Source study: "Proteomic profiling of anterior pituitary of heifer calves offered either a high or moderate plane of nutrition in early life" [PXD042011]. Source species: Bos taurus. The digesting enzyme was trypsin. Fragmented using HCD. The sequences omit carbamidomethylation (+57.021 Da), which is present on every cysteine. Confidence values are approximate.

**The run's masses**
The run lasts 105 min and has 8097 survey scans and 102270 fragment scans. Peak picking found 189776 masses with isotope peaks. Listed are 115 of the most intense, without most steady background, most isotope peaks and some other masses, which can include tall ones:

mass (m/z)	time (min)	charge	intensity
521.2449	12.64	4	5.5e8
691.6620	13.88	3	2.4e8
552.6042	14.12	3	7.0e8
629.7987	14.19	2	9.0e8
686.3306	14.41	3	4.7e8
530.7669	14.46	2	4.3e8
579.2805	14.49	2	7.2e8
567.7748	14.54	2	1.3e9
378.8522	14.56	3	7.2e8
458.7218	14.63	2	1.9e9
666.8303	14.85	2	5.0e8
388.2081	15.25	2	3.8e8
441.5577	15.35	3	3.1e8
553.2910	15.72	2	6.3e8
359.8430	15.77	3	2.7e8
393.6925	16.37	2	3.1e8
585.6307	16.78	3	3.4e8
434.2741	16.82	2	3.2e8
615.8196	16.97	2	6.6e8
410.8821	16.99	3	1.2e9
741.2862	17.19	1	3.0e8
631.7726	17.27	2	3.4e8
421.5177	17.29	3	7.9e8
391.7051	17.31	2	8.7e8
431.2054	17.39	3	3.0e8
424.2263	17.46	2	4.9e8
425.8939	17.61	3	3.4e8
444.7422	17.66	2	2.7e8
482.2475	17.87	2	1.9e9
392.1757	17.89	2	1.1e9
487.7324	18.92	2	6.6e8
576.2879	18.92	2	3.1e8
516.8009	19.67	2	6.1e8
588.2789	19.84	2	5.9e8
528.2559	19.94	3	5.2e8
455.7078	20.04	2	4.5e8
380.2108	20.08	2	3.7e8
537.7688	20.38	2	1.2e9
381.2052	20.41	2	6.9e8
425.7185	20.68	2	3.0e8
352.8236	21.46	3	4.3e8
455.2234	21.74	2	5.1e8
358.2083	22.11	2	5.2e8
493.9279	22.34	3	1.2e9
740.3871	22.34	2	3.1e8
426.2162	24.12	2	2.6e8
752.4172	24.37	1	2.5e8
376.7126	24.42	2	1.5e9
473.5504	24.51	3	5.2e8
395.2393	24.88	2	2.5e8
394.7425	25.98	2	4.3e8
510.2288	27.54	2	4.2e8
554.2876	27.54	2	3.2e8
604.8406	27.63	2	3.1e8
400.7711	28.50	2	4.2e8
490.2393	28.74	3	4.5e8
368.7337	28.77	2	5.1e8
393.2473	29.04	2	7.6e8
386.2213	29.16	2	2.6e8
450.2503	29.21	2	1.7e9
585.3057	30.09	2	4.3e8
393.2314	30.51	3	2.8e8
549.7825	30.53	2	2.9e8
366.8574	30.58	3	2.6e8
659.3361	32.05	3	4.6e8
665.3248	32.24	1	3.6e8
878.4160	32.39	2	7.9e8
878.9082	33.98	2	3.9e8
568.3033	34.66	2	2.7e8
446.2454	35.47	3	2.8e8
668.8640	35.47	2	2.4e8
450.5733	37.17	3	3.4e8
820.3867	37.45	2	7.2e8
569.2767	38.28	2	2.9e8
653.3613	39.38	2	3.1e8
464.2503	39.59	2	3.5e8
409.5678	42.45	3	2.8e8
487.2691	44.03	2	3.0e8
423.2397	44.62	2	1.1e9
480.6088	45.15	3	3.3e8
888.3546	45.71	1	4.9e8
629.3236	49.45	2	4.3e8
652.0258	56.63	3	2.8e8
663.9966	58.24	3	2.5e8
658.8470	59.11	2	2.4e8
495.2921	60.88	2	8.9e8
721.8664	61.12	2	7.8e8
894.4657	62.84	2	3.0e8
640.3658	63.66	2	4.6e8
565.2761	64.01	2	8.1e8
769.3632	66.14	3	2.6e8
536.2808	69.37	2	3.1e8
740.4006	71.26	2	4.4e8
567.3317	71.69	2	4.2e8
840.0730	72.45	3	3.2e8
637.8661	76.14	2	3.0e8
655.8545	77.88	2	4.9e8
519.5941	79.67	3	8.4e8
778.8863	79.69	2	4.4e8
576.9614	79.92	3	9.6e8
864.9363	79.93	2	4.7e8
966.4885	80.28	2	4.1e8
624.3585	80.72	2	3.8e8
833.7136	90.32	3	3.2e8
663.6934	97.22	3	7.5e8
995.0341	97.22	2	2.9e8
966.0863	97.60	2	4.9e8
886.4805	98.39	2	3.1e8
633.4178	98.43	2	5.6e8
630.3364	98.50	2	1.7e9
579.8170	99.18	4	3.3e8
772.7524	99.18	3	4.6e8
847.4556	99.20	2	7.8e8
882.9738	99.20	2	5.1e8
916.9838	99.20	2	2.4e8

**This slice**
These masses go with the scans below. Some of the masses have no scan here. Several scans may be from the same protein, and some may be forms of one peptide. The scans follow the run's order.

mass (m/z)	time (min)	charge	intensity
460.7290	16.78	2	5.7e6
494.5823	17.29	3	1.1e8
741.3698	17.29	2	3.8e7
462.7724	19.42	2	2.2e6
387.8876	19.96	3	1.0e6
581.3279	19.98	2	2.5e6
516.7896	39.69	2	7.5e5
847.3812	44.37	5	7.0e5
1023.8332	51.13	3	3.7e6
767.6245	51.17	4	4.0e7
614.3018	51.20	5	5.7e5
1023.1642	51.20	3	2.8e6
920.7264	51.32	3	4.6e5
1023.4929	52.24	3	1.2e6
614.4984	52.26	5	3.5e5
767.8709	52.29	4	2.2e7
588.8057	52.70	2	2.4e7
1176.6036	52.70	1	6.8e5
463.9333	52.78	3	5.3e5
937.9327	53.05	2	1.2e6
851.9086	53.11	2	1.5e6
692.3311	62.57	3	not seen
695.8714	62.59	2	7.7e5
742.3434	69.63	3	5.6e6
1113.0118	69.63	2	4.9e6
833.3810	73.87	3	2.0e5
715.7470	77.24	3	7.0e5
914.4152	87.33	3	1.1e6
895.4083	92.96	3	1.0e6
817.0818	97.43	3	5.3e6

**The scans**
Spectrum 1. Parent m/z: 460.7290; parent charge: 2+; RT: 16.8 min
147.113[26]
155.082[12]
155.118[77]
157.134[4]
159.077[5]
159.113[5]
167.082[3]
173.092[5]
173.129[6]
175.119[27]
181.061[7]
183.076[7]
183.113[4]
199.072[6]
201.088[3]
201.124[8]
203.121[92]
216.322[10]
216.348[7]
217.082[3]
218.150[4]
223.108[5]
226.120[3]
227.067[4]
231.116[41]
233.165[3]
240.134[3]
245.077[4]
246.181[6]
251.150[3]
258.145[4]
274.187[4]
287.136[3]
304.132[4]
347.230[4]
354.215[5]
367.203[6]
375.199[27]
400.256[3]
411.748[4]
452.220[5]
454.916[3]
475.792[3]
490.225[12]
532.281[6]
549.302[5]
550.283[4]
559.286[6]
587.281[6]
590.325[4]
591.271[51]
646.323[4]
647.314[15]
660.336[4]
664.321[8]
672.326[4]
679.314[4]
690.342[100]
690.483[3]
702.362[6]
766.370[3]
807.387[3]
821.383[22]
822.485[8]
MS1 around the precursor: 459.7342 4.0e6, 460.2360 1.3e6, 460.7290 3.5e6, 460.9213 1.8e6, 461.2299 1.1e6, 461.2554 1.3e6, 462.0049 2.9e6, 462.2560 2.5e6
Marked peaks: y1 +R = 175.119 | y3 +AE = 375.199 | y4 +D = 490.225 | y5 +T = 591.271 | y6 +V = 690.342 | y7 +M = 821.383 | b2 +VM = 231.116 | y2-NH3 = 287.136 | y6-H2O = 672.326 | a2 = 203.121 | prec-NH3 2+ = 452.220 | int(AE-CO) = 173.092 | int(VT-CO) = 173.129 | int(AE-H2O) = 183.076 | int(VT-H2O) = 183.113 | int(TD-H2O) = 199.072 | int(AE) = 201.088 | int(VT) = 201.124 | int(TD) = 217.082
Candidates: {"VMVTDAER": 0.99}
Source protein: General transcription factor II-I (GTF2I, A7MB80)

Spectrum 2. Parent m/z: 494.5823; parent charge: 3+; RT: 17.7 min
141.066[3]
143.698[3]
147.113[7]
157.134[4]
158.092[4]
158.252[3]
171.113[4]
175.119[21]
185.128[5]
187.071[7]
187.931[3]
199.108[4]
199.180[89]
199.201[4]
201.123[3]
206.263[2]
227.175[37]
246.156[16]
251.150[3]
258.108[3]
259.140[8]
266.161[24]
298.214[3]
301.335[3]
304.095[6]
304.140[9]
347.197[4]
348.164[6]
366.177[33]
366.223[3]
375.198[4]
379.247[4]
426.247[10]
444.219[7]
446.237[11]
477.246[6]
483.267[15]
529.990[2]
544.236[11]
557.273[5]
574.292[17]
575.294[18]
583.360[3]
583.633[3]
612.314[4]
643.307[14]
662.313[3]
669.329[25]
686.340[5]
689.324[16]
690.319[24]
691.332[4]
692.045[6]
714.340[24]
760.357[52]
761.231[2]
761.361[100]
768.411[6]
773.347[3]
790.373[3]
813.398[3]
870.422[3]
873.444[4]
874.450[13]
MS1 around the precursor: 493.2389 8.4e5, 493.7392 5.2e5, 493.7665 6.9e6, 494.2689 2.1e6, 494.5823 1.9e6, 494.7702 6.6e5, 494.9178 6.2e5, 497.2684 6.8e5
Marked peaks: y1 +R = 175.119 | y4 +PGP = 426.247 | y5 +G = 483.267 | y6 +E = 612.314 | y7 +G = 669.329 | y8 +V = 768.411 | b4 = 544.236 | b5 +V = 643.307 | b6 +A = 714.340 | b7 +V = 813.398 | b8 +G = 870.422 | y1-NH3 = 158.092
Candidates: {"REEEVAVGEGPGPR": 0.99}
Source protein: Pro-opiomelanocortin (POMC, P01190)
Another precursor seems to contribute: LLADQAEAR, 2+, precursor 493.77. Ions: b2 = 227.175 | y2 = 246.156 | b3 = 298.214 | y3 = 375.198 | y4 = 446.237 | y5 = 574.292 | y6 = 689.324 | y7 = 760.357 | y8 = 873.444

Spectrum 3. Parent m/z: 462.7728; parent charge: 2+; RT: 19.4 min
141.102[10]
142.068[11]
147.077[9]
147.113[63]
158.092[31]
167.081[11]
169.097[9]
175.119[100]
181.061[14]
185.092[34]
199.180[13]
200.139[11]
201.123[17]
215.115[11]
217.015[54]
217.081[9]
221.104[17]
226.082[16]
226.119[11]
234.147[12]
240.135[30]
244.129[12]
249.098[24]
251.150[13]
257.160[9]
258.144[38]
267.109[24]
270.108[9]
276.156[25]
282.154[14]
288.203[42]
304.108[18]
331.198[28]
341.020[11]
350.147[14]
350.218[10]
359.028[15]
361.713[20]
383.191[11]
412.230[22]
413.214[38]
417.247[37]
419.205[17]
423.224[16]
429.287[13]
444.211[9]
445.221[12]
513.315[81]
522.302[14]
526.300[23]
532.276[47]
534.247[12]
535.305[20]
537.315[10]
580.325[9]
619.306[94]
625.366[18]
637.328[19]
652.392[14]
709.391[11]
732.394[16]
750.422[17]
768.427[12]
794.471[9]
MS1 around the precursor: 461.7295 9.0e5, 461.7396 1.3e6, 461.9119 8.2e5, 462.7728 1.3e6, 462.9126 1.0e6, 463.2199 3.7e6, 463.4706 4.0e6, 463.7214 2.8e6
Marked peaks: y1 +R = 175.119 | y5 = 513.315 | y5 2+ = 257.160 | b2 +(ac)-AA = 185.092 | b4 +AR = 412.230 | b6 +PA = 580.325 | b8 +LG = 750.422 | y1-NH3 = 158.092 | y2-NH3 = 215.115 | y6-NH3 = 652.392 | y8-NH3 = 794.471 | b2-H2O = 167.081 | b6-NH3 2+ = 282.154
Candidates: {"(ac)-AAARPALGR": 0.95}
Source protein: Isochorismatase domain-containing protein 2 (ISOC2, Q32KX0)
Another precursor seems to contribute: EKKPGDLSDELR, 3+, precursor 462.91. Ions: b2 = 258.144 | y2 = 288.203 | y3 = 417.247 | y4 = 532.276 | y5 = 619.306 | b7 = 768.427

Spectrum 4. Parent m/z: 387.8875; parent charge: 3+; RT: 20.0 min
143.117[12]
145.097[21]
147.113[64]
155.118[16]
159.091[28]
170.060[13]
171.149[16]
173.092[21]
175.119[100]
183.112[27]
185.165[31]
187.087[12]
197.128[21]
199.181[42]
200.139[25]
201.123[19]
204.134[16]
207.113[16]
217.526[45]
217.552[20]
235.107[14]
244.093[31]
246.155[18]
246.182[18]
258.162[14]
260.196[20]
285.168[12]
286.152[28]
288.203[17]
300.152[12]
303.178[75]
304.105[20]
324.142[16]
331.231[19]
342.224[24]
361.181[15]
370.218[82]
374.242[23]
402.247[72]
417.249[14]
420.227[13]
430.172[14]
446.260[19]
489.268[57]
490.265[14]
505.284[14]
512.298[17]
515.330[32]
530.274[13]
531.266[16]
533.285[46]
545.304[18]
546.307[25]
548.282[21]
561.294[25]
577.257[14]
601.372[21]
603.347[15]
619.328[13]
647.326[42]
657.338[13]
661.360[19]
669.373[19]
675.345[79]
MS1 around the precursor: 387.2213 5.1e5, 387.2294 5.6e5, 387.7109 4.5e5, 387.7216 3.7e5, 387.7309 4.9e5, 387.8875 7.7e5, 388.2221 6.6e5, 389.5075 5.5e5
Marked peaks: y1 +R = 175.119 | y2 +Q = 303.178 | y3 +V = 402.247 | y4 +L = 515.330 | b4 = 370.218 | b5 +Y = 533.285 | b6 +N = 647.326 | y2-H2O = 285.168 | y2-NH3 = 286.152 | a4 = 342.224 | a6 = 619.328 | int(YNLV) = 490.265
Candidates: {"RAAAYNLVQR": 0.99}
Source protein: ATP-dependent 6-phosphofructokinase, liver type (PFKL, A1A4J1)

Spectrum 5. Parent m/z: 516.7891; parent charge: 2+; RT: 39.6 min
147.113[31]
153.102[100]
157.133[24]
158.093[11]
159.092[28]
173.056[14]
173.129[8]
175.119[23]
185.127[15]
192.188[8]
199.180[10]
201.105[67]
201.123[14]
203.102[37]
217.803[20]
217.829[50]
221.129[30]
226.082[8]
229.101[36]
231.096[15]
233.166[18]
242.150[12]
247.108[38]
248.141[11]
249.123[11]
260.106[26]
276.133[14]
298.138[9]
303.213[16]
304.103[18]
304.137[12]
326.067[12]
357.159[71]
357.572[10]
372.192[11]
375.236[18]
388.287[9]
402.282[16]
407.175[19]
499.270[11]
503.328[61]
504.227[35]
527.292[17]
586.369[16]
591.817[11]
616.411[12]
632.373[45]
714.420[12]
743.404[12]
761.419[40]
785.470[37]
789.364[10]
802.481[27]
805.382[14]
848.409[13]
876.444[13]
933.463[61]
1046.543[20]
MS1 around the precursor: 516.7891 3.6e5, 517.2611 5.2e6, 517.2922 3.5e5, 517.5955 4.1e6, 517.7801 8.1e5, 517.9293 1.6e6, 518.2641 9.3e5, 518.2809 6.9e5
Marked peaks: y1 +K = 147.113 | y3 +LK = 388.287 | y4 +D = 503.328 | y5 +L = 616.411 | y6 +W = 802.481 | b2 +TE = 231.096 | y6-NH3 = 785.470 | a2 = 203.102 | immonium W = 159.092
Candidates: {"TEWLDLKK": 0.95}
Source protein: La-related protein 7 (LARP7, A0A3Q1LP50)

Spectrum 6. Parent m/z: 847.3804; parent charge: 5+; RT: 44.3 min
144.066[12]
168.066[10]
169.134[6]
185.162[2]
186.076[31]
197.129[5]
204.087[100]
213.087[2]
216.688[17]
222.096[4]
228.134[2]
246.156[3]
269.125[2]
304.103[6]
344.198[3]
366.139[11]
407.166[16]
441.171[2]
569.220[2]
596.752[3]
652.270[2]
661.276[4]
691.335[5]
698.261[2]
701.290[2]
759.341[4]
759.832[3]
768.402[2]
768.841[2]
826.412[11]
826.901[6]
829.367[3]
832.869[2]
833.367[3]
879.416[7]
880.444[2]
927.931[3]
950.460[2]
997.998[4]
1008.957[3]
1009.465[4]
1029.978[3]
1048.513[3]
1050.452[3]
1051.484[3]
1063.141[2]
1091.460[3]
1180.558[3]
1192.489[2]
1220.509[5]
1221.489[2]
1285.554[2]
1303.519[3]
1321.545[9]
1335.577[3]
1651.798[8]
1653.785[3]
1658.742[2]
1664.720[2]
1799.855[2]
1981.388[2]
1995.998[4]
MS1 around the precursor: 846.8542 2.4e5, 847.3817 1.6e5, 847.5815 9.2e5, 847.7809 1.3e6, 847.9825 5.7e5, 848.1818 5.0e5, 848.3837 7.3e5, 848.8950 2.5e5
Marked peaks: none made
Candidates: unassigned

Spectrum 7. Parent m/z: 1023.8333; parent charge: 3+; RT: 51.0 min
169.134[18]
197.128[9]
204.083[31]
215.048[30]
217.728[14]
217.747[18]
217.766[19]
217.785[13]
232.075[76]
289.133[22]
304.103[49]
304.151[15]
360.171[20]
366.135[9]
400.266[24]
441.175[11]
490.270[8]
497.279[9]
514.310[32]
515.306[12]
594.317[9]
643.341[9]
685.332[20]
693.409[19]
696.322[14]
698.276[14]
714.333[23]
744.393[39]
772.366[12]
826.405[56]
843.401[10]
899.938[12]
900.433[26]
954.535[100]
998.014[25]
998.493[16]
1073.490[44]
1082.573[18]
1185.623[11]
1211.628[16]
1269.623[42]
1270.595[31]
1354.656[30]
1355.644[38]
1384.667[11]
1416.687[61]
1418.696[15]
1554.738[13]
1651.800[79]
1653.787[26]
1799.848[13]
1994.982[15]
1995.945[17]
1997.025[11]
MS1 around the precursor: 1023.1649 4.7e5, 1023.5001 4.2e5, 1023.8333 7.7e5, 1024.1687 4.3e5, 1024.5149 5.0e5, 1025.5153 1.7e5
Marked peaks: y3 +PRK = 400.266 | y4 +N = 514.310 | y5 +E = 643.341 | y6 +T = 744.393 | y8 +PL = 954.535 | y10 +EQ = 1211.628 | y14 = 1554.738 | y15 +P = 1651.800 | y15 2+ = 826.405 | y16 2+ +F = 899.938 | y18 +PV = 1994.982 | y18 2+ = 998.014 | y25 2+ = 1354.656 | y26 2+ +K = 1418.696 | b2 +AC = 232.075 | b3 +K = 360.171 | b6 +PDL = 685.332 | b7 +S = 772.366 | b8 +A = 843.401 | b10 +ET = 1073.490 | b12 +PV = 1269.623 | b13 +F = 1416.687 | y4-NH3 = 497.279 | a2 = 204.083 | int(PV-CO) = 169.134 | int(PV) = 197.128 | int(CK) = 289.133 | int(PGNGD) = 441.175 | y16 2+ isotope = 900.433
Candidates: {"ACKPDLSAETPVFPGNGDEQPLTENPRK selected as M+2": 0.99}
Source protein: Pro-opiomelanocortin (POMC, P01190)

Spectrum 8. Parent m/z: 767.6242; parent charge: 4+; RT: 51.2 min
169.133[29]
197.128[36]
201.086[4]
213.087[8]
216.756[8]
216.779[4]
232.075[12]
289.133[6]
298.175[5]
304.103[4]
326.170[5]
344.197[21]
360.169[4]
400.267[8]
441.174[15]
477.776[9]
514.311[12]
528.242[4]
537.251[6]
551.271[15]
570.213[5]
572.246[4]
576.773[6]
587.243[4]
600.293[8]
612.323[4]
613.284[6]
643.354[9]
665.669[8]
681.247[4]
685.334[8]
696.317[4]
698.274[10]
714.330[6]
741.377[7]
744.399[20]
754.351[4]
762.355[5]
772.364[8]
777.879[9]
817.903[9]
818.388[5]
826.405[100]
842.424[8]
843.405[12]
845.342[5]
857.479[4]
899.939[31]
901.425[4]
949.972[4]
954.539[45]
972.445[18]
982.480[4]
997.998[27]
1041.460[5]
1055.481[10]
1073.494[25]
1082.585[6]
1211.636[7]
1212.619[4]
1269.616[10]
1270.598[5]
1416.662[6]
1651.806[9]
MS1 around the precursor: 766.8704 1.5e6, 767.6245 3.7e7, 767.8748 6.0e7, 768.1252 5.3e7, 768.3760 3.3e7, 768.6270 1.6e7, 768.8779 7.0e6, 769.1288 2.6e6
Marked peaks: y3 +PRK = 400.267 | y4 +N = 514.311 | y5 +E = 643.354 | y6 +T = 744.399 | y7 +L = 857.479 | y8 +P = 954.539 | y8 2+ = 477.776 | y9 +Q = 1082.585 | y10 +E = 1211.636 | y14 2+ = 777.879 | y15 +P = 1651.806 | y15 2+ = 826.405 | y15 3+ = 551.271 | y16 2+ +F = 899.939 | y16 3+ = 600.293 | y18 2+ +PV = 997.998 | y18 3+ = 665.669 | b2 +AC = 232.075 | b3 +K = 360.169 | b5 +PD = 572.246 | b6 +L = 685.334 | b7 +S = 772.364 | b8 +A = 843.405 | b9 +E = 972.445 | b10 +T = 1073.494 | b10 2+ = 537.251 | b12 +PV = 1269.616 | b13 +F = 1416.662 | y15-NH3 2+ = 817.903 | b7-H2O = 754.351 | b10-H2O = 1055.481 | b10-H2O 2+ = 528.242 | b11-H2O 2+ = 576.773 | int(PV-CO) = 169.133 | int(PV) = 197.128 | int(AE) = 201.086 | int(PD) = 213.087 | int(CK) = 289.133 | int(TPV) = 298.175 | int(PDL) = 326.170 | int(PVF) = 344.197 | int(PGNGD) = 441.174 | int(PGNGDE) = 570.213 | int(PDLSAE) = 613.284
Candidates: {"ACKPDLSAETPVFPGNGDEQPLTENPRK": 0.99}
Source protein: Pro-opiomelanocortin (POMC, P01190)

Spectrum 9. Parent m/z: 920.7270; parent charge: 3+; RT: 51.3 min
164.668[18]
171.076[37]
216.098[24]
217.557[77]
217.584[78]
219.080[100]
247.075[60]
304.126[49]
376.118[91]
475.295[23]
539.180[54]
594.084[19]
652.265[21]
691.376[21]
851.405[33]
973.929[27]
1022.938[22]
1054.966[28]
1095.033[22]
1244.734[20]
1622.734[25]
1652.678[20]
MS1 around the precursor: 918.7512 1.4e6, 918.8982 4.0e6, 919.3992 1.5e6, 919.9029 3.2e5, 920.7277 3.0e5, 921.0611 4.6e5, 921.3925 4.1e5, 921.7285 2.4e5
Marked peaks: y4 = 475.295 | y6 +SE = 691.376 | y7 +C = 851.405 | y13 = 1622.734 | y17 2+ = 1054.966 | b2 +DM = 247.075 | b3 +E = 376.118 | b4 +Y = 539.180 | b5 +L = 652.265 | a2 = 219.080
Candidates: {"DMEYLYGEHWEEQAQCSEATRK": 0.90}
Source protein: heme oxygenase (biliverdin-producing) (HMOX2, F1MTY9)

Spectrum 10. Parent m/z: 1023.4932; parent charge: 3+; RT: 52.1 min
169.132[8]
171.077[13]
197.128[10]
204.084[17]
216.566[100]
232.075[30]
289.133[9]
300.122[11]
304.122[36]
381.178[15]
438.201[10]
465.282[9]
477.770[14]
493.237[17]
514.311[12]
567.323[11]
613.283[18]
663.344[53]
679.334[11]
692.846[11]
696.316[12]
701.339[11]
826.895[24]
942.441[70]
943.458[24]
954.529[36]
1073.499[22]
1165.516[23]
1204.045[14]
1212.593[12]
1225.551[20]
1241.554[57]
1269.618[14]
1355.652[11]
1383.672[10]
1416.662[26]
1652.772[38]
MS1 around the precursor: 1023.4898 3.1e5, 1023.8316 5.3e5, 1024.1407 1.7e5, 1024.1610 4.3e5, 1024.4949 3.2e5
Compared with scan 8, this peptide measures about 0.99 Da heavier. Shared peaks include scan 8's b2, b10, b12, b13, y4, y8 and y8 2+. Shifted by that mass, divided by the ion's charge: that scan's y15 to 1652.772, y15 2+ to 826.895.
Marked peaks: y4 = 514.311 | y8 = 954.529 | y8 2+ = 477.770 | y12 = 1383.672 | y15 +PGN(deam) = 1652.772 | y15 2+ = 826.895 | b2 +AC = 232.075 | b10 = 1073.499 | b12 +PV = 1269.618 | b13 +F = 1416.662 | int(PDLSAE) = 613.283
Candidates: {"ACKPDLSAETPVFPGN(deam)GDEQPLTENPRK": 0.85, "other": 0.15}
Source protein: Pro-opiomelanocortin (POMC, P01190)

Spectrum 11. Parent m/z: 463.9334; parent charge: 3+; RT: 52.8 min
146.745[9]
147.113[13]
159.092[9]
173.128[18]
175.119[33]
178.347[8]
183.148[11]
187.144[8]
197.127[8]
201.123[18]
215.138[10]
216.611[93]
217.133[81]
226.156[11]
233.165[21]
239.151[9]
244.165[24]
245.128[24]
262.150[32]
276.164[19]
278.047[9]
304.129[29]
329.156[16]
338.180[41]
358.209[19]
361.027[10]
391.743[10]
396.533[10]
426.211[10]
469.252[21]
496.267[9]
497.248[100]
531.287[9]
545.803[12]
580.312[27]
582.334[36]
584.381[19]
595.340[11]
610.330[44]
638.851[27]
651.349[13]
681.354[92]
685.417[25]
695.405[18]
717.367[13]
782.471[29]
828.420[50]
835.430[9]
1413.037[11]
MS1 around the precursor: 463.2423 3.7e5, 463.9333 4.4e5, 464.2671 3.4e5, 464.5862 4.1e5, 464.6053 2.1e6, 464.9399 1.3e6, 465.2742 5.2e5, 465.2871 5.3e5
Marked peaks: y1 +R = 175.119 | y2 +S = 262.150 | y7 = 835.430 | y8 2+ +R = 496.267 | y9 2+ +V = 545.803 | y10 2+ +V = 595.340 | y11 2+ +S = 638.851 | b2 +IS = 201.123 | y2-NH3 = 245.128 | a2 = 173.128
Candidates: {"ISVVRPFSIESR": 0.98}
Source protein: Transforming acidic coiled-coil containing protein 1 (TACC1, A0A3Q1LSQ0)
Another precursor seems to contribute: GRDPALPTLLNPK, 3+, precursor 464.61. Ions: y1 = 147.113 | y2 = 244.165 | b3 = 329.156 | y3 = 358.209 | b4 = 426.211 | b5 = 497.248 | b6 = 610.330 | y7 = 782.471

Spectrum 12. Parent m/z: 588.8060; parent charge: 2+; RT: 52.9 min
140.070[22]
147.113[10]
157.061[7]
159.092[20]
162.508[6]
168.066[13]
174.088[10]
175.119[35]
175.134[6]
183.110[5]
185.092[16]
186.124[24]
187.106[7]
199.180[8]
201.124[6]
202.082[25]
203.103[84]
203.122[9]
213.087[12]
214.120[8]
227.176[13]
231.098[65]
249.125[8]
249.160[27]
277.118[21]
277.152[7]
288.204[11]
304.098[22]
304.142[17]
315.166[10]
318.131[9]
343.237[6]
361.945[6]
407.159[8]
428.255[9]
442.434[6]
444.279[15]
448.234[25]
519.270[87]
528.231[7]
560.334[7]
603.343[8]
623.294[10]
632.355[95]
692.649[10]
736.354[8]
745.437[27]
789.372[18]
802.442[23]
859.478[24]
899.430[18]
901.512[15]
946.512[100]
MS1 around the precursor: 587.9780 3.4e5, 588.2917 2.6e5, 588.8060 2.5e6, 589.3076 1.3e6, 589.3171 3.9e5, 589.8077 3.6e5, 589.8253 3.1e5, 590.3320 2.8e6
Marked peaks: y1 +R = 175.119 | y2 +I = 288.204 | y3 +C = 448.234 | y4 +A = 519.270 | y5 +L = 632.355 | y6 +L = 745.437 | y7 +N = 859.478 | y8 +S = 946.512 | b2 +TE = 231.098 | b3 +S = 318.131 | b2-H2O = 213.087 | b5-NH3 = 528.231 | a2 = 203.103 | int(SN-CO) = 174.088 | int(LL-CO) = 199.180 | int(SN) = 202.082 | int(LL) = 227.176 | int(SNL) = 315.166
Candidates: {"TESNLLACIR": 0.99}
Source protein: Pro-opiomelanocortin (POMC, P01190)

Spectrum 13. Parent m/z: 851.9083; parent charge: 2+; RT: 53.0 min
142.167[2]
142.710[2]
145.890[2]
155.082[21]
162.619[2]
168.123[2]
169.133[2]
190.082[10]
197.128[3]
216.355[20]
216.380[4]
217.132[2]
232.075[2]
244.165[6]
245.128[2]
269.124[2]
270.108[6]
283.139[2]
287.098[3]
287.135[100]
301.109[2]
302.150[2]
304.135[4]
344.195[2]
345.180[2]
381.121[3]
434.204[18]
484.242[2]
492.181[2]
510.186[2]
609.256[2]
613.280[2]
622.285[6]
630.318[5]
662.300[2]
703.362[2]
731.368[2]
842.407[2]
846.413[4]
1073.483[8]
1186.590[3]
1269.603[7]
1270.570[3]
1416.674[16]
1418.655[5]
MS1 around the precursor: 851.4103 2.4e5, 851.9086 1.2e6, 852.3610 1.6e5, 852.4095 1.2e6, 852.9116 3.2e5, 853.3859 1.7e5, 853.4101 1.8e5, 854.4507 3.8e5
Against scan 8, the neutral mass is about 1364.67 Da lighter. Recurring here: that scan's b2, b10, b12 and b13. Shifted by that mass: that scan's y15 to 287.135 (y3 here).
Marked peaks: y2 +GN = 190.082 | y3 +P = 287.135 | y4 +F = 434.204 | y6 +PV = 630.318 | y7 +T = 731.368 | b2 +AC = 232.075 | b10 = 1073.483 | b12 +PV = 1269.603 | b13 +F = 1416.674 | y3-H2O = 269.124 | y3-NH3 = 270.108 | y8-H2O = 842.407 | int(PG) = 155.082 | int(PV-CO) = 169.133 | int(PV) = 197.128 | int(FP-CO) = 217.132 | int(FP) = 245.128 | int(FPG) = 302.150 | int(PVF) = 344.195 | int(PDLSAE) = 613.280
Candidates: {"ACKPDLSAETPVFPGN": 0.90}
Source protein: Pro-opiomelanocortin (POMC, P01190)

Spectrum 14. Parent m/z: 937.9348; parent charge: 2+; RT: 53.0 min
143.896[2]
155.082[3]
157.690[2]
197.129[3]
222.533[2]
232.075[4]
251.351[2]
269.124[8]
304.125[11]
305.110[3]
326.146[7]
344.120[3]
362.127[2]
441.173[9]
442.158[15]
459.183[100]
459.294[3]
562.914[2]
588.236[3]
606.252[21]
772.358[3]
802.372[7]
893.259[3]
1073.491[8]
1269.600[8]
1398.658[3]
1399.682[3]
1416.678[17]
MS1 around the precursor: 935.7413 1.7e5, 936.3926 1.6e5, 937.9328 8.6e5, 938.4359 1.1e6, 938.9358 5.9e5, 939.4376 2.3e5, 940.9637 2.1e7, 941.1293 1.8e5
Against scan 13, this peptide measures about 172.05 Da heavier. The peaks in common include that scan's b2, b10, b12 and b13. Moved by the same mass: scan 13's y2 to 362.127 (y4 here), y3 to 459.183 (y5 here), y4 to 606.252 (y6 here), y6 to 802.372 (y8 here).
Marked peaks: y3 +NGD = 305.110 | y4 +G = 362.127 | y5 +P = 459.183 | y6 +F = 606.252 | y8 +PV = 802.372 | b2 +AC = 232.075 | b7 = 772.358 | b10 +AET = 1073.491 | b12 +PV = 1269.600 | b13 +F = 1416.678 | y4-H2O = 344.120 | y5-H2O = 441.173 | y5-NH3 = 442.158 | y6-H2O = 588.236 | b13-H2O = 1398.658 | int(PG) = 155.082 | int(PV) = 197.129 | int(PGN) = 269.124 | int(PGNG) = 326.146
Candidates: {"ACKPDLSAETPVFPGNGD": 0.90}
Source protein: Pro-opiomelanocortin (POMC, P01190)

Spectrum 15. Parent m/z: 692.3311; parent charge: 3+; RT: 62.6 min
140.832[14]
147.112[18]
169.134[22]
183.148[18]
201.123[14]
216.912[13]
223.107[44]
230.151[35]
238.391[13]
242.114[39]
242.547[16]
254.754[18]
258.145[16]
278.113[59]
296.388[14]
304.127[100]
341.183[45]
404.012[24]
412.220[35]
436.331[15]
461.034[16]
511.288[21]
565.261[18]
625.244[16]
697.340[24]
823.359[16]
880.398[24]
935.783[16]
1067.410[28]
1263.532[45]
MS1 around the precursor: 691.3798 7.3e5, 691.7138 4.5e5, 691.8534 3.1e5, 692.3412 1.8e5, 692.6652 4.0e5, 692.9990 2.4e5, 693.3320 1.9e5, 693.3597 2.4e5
Marked peaks: y5 = 565.261 | y9 = 1067.410 | y11 +PV = 1263.532 | b2 +(ac)-AQ = 242.114 | b3 +V = 341.183 | b4 +A = 412.220 | b5 +V = 511.288 | int(AVS) = 258.145
Candidates: {"(ac)-AQVAVSTLPVEDEESSESR": 0.90}
Source protein: General transcription factor II-I (GTF2I, A7MB80)

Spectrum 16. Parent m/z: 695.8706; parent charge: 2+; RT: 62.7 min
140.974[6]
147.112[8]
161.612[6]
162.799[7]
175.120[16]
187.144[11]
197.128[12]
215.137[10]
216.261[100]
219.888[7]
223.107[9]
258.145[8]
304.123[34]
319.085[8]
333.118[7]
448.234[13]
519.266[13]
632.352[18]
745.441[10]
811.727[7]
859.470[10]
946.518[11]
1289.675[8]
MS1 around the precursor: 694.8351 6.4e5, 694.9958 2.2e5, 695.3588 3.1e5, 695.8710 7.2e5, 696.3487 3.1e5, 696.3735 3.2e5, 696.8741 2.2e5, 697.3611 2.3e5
Compared with scan 12, this peptide measures about 214.13 Da heavier. Recurring here: that scan's y1, y3, y4, y5, y6, y7 and y8.
Marked peaks: y1 +R = 175.120 | y3 +CI = 448.234 | y4 +A = 519.266 | y5 +L = 632.352 | y6 +L = 745.441 | y7 +N = 859.470 | y8 +S = 946.518 | b2 +LT = 215.137 | b2-H2O = 197.128 | a2 = 187.144
Candidates: {"LTTESNLLACIR": 0.99}
Source protein: Pro-opiomelanocortin (POMC, P01190)

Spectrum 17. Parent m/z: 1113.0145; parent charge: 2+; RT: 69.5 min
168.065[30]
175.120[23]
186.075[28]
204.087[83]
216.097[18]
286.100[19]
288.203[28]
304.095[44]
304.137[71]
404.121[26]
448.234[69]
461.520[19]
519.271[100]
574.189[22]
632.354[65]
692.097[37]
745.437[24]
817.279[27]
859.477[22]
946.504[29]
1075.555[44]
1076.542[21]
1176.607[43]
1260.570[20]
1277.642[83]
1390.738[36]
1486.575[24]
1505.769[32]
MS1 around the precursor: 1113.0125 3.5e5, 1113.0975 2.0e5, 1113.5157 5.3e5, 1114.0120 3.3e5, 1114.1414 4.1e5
Compared with scan 16, the neutral mass is about 834.29 Da heavier. Recurring here: that scan's y1, y3, y4, y5, y6, y7 and y8.
Marked peaks: y1 +R = 175.120 | y2 +I = 288.203 | y3 +C = 448.234 | y4 +A = 519.271 | y5 +L = 632.354 | y6 +L = 745.437 | y7 +N = 859.477 | y8 +S = 946.504 | y9 +E = 1075.555 | y10 +T = 1176.607 | y11 +T = 1277.642 | y12 +L = 1390.738 | y13 +D = 1505.769 | b3-H2O = 286.100 | b5-H2O = 574.189 | b7-H2O = 817.279 | int(SQ) = 216.097 | int(CQD) = 404.121
Candidates: {"ESSQCQDLTTESNLLACIR": 0.99}
Source protein: Pro-opiomelanocortin (POMC, P01190)

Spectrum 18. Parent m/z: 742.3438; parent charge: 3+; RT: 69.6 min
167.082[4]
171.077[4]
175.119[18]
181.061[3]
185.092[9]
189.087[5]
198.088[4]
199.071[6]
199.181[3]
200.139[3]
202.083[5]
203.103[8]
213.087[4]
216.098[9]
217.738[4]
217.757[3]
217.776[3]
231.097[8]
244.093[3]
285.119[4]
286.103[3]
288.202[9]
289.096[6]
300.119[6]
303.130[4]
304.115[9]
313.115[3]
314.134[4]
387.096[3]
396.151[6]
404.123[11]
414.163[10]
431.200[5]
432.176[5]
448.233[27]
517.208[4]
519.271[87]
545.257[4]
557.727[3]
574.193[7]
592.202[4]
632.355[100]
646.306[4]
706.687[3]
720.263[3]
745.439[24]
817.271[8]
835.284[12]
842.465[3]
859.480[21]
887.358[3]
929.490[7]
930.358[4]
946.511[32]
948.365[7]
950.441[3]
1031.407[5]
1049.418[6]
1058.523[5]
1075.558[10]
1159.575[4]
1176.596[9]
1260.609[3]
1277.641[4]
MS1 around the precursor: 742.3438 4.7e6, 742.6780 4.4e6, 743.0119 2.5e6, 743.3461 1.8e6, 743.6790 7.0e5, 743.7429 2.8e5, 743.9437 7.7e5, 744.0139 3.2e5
The same neutral mass as scan 17, in a different charge state and at about the same time. The peaks in common include that scan's y4, y5, y6, y7, y8, y9, y10 and y11.
Marked peaks: y1 +R = 175.119 | y2 +I = 288.202 | y3 +C = 448.233 | y4 +A = 519.271 | y5 +L = 632.355 | y6 +L = 745.439 | y7 +N = 859.480 | y8 +S = 946.511 | y9 +E = 1075.558 | y10 +T = 1176.596 | y11 +T = 1277.641 | b3 +ESS = 304.115 | b4 +Q = 432.176 | b5 +C = 592.202 | b6 +Q = 720.263 | b7 +D = 835.284 | b8 +L = 948.365 | b9 +T = 1049.418 | y8-NH3 = 929.490 | y9-NH3 = 1058.523 | y10-NH3 = 1159.575 | b2-H2O = 199.071 | b3-H2O = 286.103 | b4-H2O = 414.163 | b5-H2O = 574.193 | b7-H2O = 817.271 | b8-H2O = 930.358 | b9-H2O = 1031.407 | a2 = 189.087 | int(TT-H2O) = 185.092 | int(SQ-H2O) = 198.088 | int(SN) = 202.083 | int(TT) = 203.103 | int(TE-H2O) = 213.087 | int(SQ) = 216.098 | int(TE) = 231.097 | int(QD) = 244.093 | int(SSQ-H2O) = 285.119 | int(QC) = 289.096 | int(SSQ) = 303.130 | int(CQD) = 404.123 | int(CQDL) = 517.208
Candidates: {"ESSQCQDLTTESNLLACIR": 0.99}
Source protein: Pro-opiomelanocortin (POMC, P01190)

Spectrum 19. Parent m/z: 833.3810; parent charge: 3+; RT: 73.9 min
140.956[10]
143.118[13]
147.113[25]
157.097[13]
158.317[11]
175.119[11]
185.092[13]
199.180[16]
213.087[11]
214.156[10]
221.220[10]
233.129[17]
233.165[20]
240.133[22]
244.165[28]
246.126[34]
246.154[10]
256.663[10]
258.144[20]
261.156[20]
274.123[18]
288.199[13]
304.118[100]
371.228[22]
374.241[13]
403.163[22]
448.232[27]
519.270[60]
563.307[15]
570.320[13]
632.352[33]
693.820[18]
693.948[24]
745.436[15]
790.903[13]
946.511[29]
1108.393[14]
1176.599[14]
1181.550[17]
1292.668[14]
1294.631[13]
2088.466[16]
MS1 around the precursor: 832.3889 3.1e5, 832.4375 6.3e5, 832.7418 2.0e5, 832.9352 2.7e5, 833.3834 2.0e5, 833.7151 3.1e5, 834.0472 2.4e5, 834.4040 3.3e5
Against scan 17, the neutral mass is about 273.11 Da heavier. Recurring here: scan 17's y1, y2, y3, y4, y5, y6, y8 and y10.
Marked peaks: y1 +R = 175.119 | y2 +I = 288.199 | y3 +C = 448.232 | y4 +A = 519.270 | y5 +L = 632.352 | y6 +L = 745.436 | y8 +SN = 946.511 | y10 +TE = 1176.599 | b2 +CL = 274.123 | b3 +E = 403.163 | b9 = 1108.393 | a2 = 246.126
Candidates: {"CLESSQCQDLTTESNLLACIR": 0.99}
Source protein: Pro-opiomelanocortin (POMC, P01190)

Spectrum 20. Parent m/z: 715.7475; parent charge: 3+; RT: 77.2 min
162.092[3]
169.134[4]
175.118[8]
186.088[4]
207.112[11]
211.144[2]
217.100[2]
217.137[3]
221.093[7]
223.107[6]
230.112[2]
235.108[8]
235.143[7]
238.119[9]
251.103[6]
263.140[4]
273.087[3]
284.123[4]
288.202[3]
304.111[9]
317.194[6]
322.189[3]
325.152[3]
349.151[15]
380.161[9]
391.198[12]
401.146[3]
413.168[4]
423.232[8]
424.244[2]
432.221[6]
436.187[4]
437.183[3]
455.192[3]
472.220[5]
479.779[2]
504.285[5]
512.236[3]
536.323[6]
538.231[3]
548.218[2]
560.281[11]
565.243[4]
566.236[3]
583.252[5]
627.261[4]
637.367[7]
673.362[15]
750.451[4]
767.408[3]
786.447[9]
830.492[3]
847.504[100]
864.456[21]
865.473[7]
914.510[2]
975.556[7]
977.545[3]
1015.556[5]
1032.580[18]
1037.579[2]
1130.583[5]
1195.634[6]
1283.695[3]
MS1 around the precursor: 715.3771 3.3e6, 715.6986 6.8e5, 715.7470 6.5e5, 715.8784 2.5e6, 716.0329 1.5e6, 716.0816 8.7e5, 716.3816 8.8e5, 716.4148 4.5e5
Marked peaks: y1 +R = 175.118 | y2 +I = 288.202 | y6 = 767.408 | y7 +P = 864.456 | y8 +L = 977.545 | b16 2+ = 865.473 | b10-H2O = 1037.579
Candidates: {"KPTIQVLSSTILPSTYQIR": 0.90}
Source protein: Phosphoinositide 3-kinase regulatory subunit 4 (PIK3R4, A6QLW1)
Another precursor seems to contribute: YVQLPADEVDTQLLQDAAR, 3+, precursor 715.70. Ions: b2 = 263.140 | y3 = 317.194 | b3 = 391.198 | y4 = 432.221 | y5 = 560.281 | y6 = 673.362 | y7 = 786.447 | y8 = 914.510 | y9 = 1015.556 | y10 = 1130.583

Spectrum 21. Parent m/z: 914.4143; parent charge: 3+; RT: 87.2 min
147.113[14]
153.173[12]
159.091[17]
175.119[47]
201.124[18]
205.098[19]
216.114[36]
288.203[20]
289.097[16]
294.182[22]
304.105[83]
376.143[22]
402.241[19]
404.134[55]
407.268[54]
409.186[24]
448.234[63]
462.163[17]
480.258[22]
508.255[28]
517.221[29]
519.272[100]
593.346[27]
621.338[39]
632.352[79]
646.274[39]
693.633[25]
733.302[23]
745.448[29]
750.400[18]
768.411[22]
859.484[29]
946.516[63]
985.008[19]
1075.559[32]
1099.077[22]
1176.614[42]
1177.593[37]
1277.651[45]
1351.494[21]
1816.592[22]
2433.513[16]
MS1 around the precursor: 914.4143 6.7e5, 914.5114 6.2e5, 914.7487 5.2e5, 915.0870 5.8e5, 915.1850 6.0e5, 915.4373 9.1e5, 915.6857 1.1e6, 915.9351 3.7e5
Relative to scan 19, the neutral mass is about 243.10 Da heavier. Shared peaks include scan 19's y1, y2, y3, y4, y5, y6, y8 and y10. Moved by the same mass: scan 19's b2 to 517.221 (b4 here), b3 to 646.274 (b5 here), b9 to 1351.494 (b11 here).
Marked peaks: y1 +R = 175.119 | y2 +I = 288.203 | y3 +C = 448.234 | y4 +A = 519.272 | y5 +L = 632.352 | y6 +L = 745.448 | y7 +N = 859.484 | y8 +S = 946.516 | y9 +E = 1075.559 | y10 +T = 1176.614 | y11 +T = 1277.651 | b3 +GWC = 404.134 | b4 +L = 517.221 | b5 +E = 646.274 | b6 +S = 733.302 | b11 = 1351.494 | a2 = 216.114 | a3 = 376.143 | int(QC) = 289.097 | immonium W = 159.091
Candidates: {"GWCLESSQCQDLTTESNLLACIR": 0.99}
Source protein: Pro-opiomelanocortin (POMC, P01190)

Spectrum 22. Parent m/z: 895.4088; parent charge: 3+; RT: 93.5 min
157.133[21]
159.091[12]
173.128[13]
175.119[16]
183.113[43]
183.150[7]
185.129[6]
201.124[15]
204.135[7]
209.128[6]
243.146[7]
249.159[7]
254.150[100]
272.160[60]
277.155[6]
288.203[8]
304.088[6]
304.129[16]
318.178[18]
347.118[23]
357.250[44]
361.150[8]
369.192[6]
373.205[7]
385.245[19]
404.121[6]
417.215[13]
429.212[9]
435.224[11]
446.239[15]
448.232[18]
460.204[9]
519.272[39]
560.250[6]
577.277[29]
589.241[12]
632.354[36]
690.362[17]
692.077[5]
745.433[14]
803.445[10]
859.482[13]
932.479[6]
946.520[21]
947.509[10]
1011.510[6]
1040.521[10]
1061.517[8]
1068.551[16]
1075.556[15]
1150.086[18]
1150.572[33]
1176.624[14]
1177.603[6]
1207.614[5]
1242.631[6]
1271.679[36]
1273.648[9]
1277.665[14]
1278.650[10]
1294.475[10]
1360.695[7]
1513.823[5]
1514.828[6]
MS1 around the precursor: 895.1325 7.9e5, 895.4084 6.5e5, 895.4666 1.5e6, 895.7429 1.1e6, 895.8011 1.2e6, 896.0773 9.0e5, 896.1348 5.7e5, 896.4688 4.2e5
Relative to scan 21, the neutral mass is about 57.02 Da lighter. Shared peaks include scan 21's y4, y5, y6, y7, y8, y9, y10 and y11. Moved by the same mass: scan 21's b3 to 347.118 (b2 here), b4 to 460.204 (b3 here), b11 to 1294.475 (b10 here).
Marked peaks: y1 +R = 175.119 | y2 +I = 288.203 | y3 +C = 448.232 | y4 +A = 519.272 | y5 +L = 632.354 | y6 +L = 745.433 | y7 +N = 859.482 | y8 +S = 946.520 | y9 +E = 1075.556 | y10 +T = 1176.624 | y11 +T = 1277.665 | b2 +WC = 347.118 | b3 +L = 460.204 | b4 +E = 589.241 | b10 = 1294.475 | int(CQD) = 404.121 | immonium W = 159.091
Candidates: {"WCLESSQCQDLTTESNLLACIR": 0.99}
Source protein: Pro-opiomelanocortin (POMC, P01190)

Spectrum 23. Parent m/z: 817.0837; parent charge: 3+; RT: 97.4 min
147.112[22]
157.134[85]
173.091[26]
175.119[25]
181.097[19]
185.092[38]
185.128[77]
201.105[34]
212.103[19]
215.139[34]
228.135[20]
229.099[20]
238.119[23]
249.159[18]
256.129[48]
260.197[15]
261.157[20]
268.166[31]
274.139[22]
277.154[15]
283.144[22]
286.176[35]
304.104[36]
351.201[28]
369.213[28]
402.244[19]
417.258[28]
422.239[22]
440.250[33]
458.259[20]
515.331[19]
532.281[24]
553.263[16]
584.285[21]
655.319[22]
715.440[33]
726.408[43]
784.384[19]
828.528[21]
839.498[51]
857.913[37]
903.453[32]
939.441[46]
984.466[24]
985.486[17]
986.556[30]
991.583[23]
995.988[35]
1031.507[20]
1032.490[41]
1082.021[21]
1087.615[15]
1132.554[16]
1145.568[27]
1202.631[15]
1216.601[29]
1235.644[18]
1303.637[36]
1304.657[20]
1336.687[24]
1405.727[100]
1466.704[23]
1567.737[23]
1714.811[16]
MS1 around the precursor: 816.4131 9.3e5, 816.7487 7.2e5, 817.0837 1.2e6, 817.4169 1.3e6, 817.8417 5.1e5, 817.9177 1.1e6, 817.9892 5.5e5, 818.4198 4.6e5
Marked peaks: y1 +K = 147.112 | y2 +N = 261.157 | y3 +R = 417.258 | y4 +D = 532.281 | y7 +EEI = 903.453 | y8 +E = 1032.490 | y10 +AL = 1216.601 | y12 +YS = 1466.704 | y13 +T = 1567.737 | y13 2+ = 784.384 | y14 +F = 1714.811 | y14 2+ = 857.913 | y15 2+ +Y = 939.441 | y16 2+ +L = 995.988 | y17 2+ +A = 1031.507 | y18 2+ +T = 1082.021 | y19 2+ +T = 1132.554 | b2 +LA = 185.128 | b3 +T = 286.176 | b5 +TA = 458.259 | b10 = 1145.568 | b12 +SA = 1303.637 | b3-H2O = 268.166 | b4-H2O = 369.213 | b5-H2O = 440.250 | a2 = 157.134 | int(AT) = 173.091 | int(LY-CO) = 249.159 | int(ATT-H2O) = 256.129 | int(ATT) = 274.139 | int(LY) = 277.154
Candidates: {"LATTALYFTYSALEEEIDRNK selected as M+1": 0.99}
Source protein: heme oxygenase (biliverdin-producing) (HMOX2, F1MTY9)

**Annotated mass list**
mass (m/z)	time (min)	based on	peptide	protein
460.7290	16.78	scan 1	VMVTDAER	GTF2I
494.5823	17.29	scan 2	REEEVAVGEGPGPR	POMC
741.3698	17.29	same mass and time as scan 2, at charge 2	REEEVAVGEGPGPR	POMC
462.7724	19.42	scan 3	(ac)-AAARPALGR	ISOC2
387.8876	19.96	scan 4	RAAAYNLVQR	PFKL
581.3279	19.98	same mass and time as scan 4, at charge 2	RAAAYNLVQR	PFKL
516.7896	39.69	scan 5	TEWLDLKK	LARP7
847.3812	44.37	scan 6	unlabelled	-
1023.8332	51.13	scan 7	ACKPDLSAETPVFPGNGDEQPLTENPRK selected as M+2	POMC
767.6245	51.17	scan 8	ACKPDLSAETPVFPGNGDEQPLTENPRK	POMC
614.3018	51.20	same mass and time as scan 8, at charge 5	ACKPDLSAETPVFPGNGDEQPLTENPRK	POMC
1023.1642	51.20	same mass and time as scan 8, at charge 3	ACKPDLSAETPVFPGNGDEQPLTENPRK	POMC
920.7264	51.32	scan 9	DMEYLYGEHWEEQAQCSEATRK	HMOX2
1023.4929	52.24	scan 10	ACKPDLSAETPVFPGN(deam)GDEQPLTENPRK	POMC
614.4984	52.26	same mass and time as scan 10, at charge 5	ACKPDLSAETPVFPGN(deam)GDEQPLTENPRK	POMC
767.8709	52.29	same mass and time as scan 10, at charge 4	ACKPDLSAETPVFPGN(deam)GDEQPLTENPRK	POMC
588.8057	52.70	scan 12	TESNLLACIR	POMC
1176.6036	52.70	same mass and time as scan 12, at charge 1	TESNLLACIR	POMC
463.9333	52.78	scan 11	ISVVRPFSIESR	TACC1
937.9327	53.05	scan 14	ACKPDLSAETPVFPGNGD	POMC
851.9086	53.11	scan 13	ACKPDLSAETPVFPGN	POMC
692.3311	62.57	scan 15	(ac)-AQVAVSTLPVEDEESSESR	GTF2I
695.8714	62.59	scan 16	LTTESNLLACIR	POMC
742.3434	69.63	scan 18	ESSQCQDLTTESNLLACIR	POMC
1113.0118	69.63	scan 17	ESSQCQDLTTESNLLACIR	POMC
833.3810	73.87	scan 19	CLESSQCQDLTTESNLLACIR	POMC
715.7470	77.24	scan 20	KPTIQVLSSTILPSTYQIR	PIK3R4
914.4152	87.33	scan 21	GWCLESSQCQDLTTESNLLACIR	POMC
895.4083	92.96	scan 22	WCLESSQCQDLTTESNLLACIR	POMC
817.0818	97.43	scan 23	LATTALYFTYSALEEEIDRNK selected as M+1	HMOX2

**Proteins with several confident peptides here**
- Scans 1 and 15: 2 peptides of General transcription factor II-I (GTF2I, A7MB80). These scans cover residues 2-20 and 199-206 of its 978 residues.
- Scans 2, 7, 8, 10, 12, 13, 14, 16, 17, 18, 19, 21 and 22: 10 peptides of Pro-opiomelanocortin (POMC, P01190). These scans cover residues 26-76 and 105-118 of its 265 residues.
- Scans 9 and 23: 2 peptides of heme oxygenase (biliverdin-producing) (HMOX2, F1MTY9). These scans cover residues 89-109 and 132-153 of its 354 residues.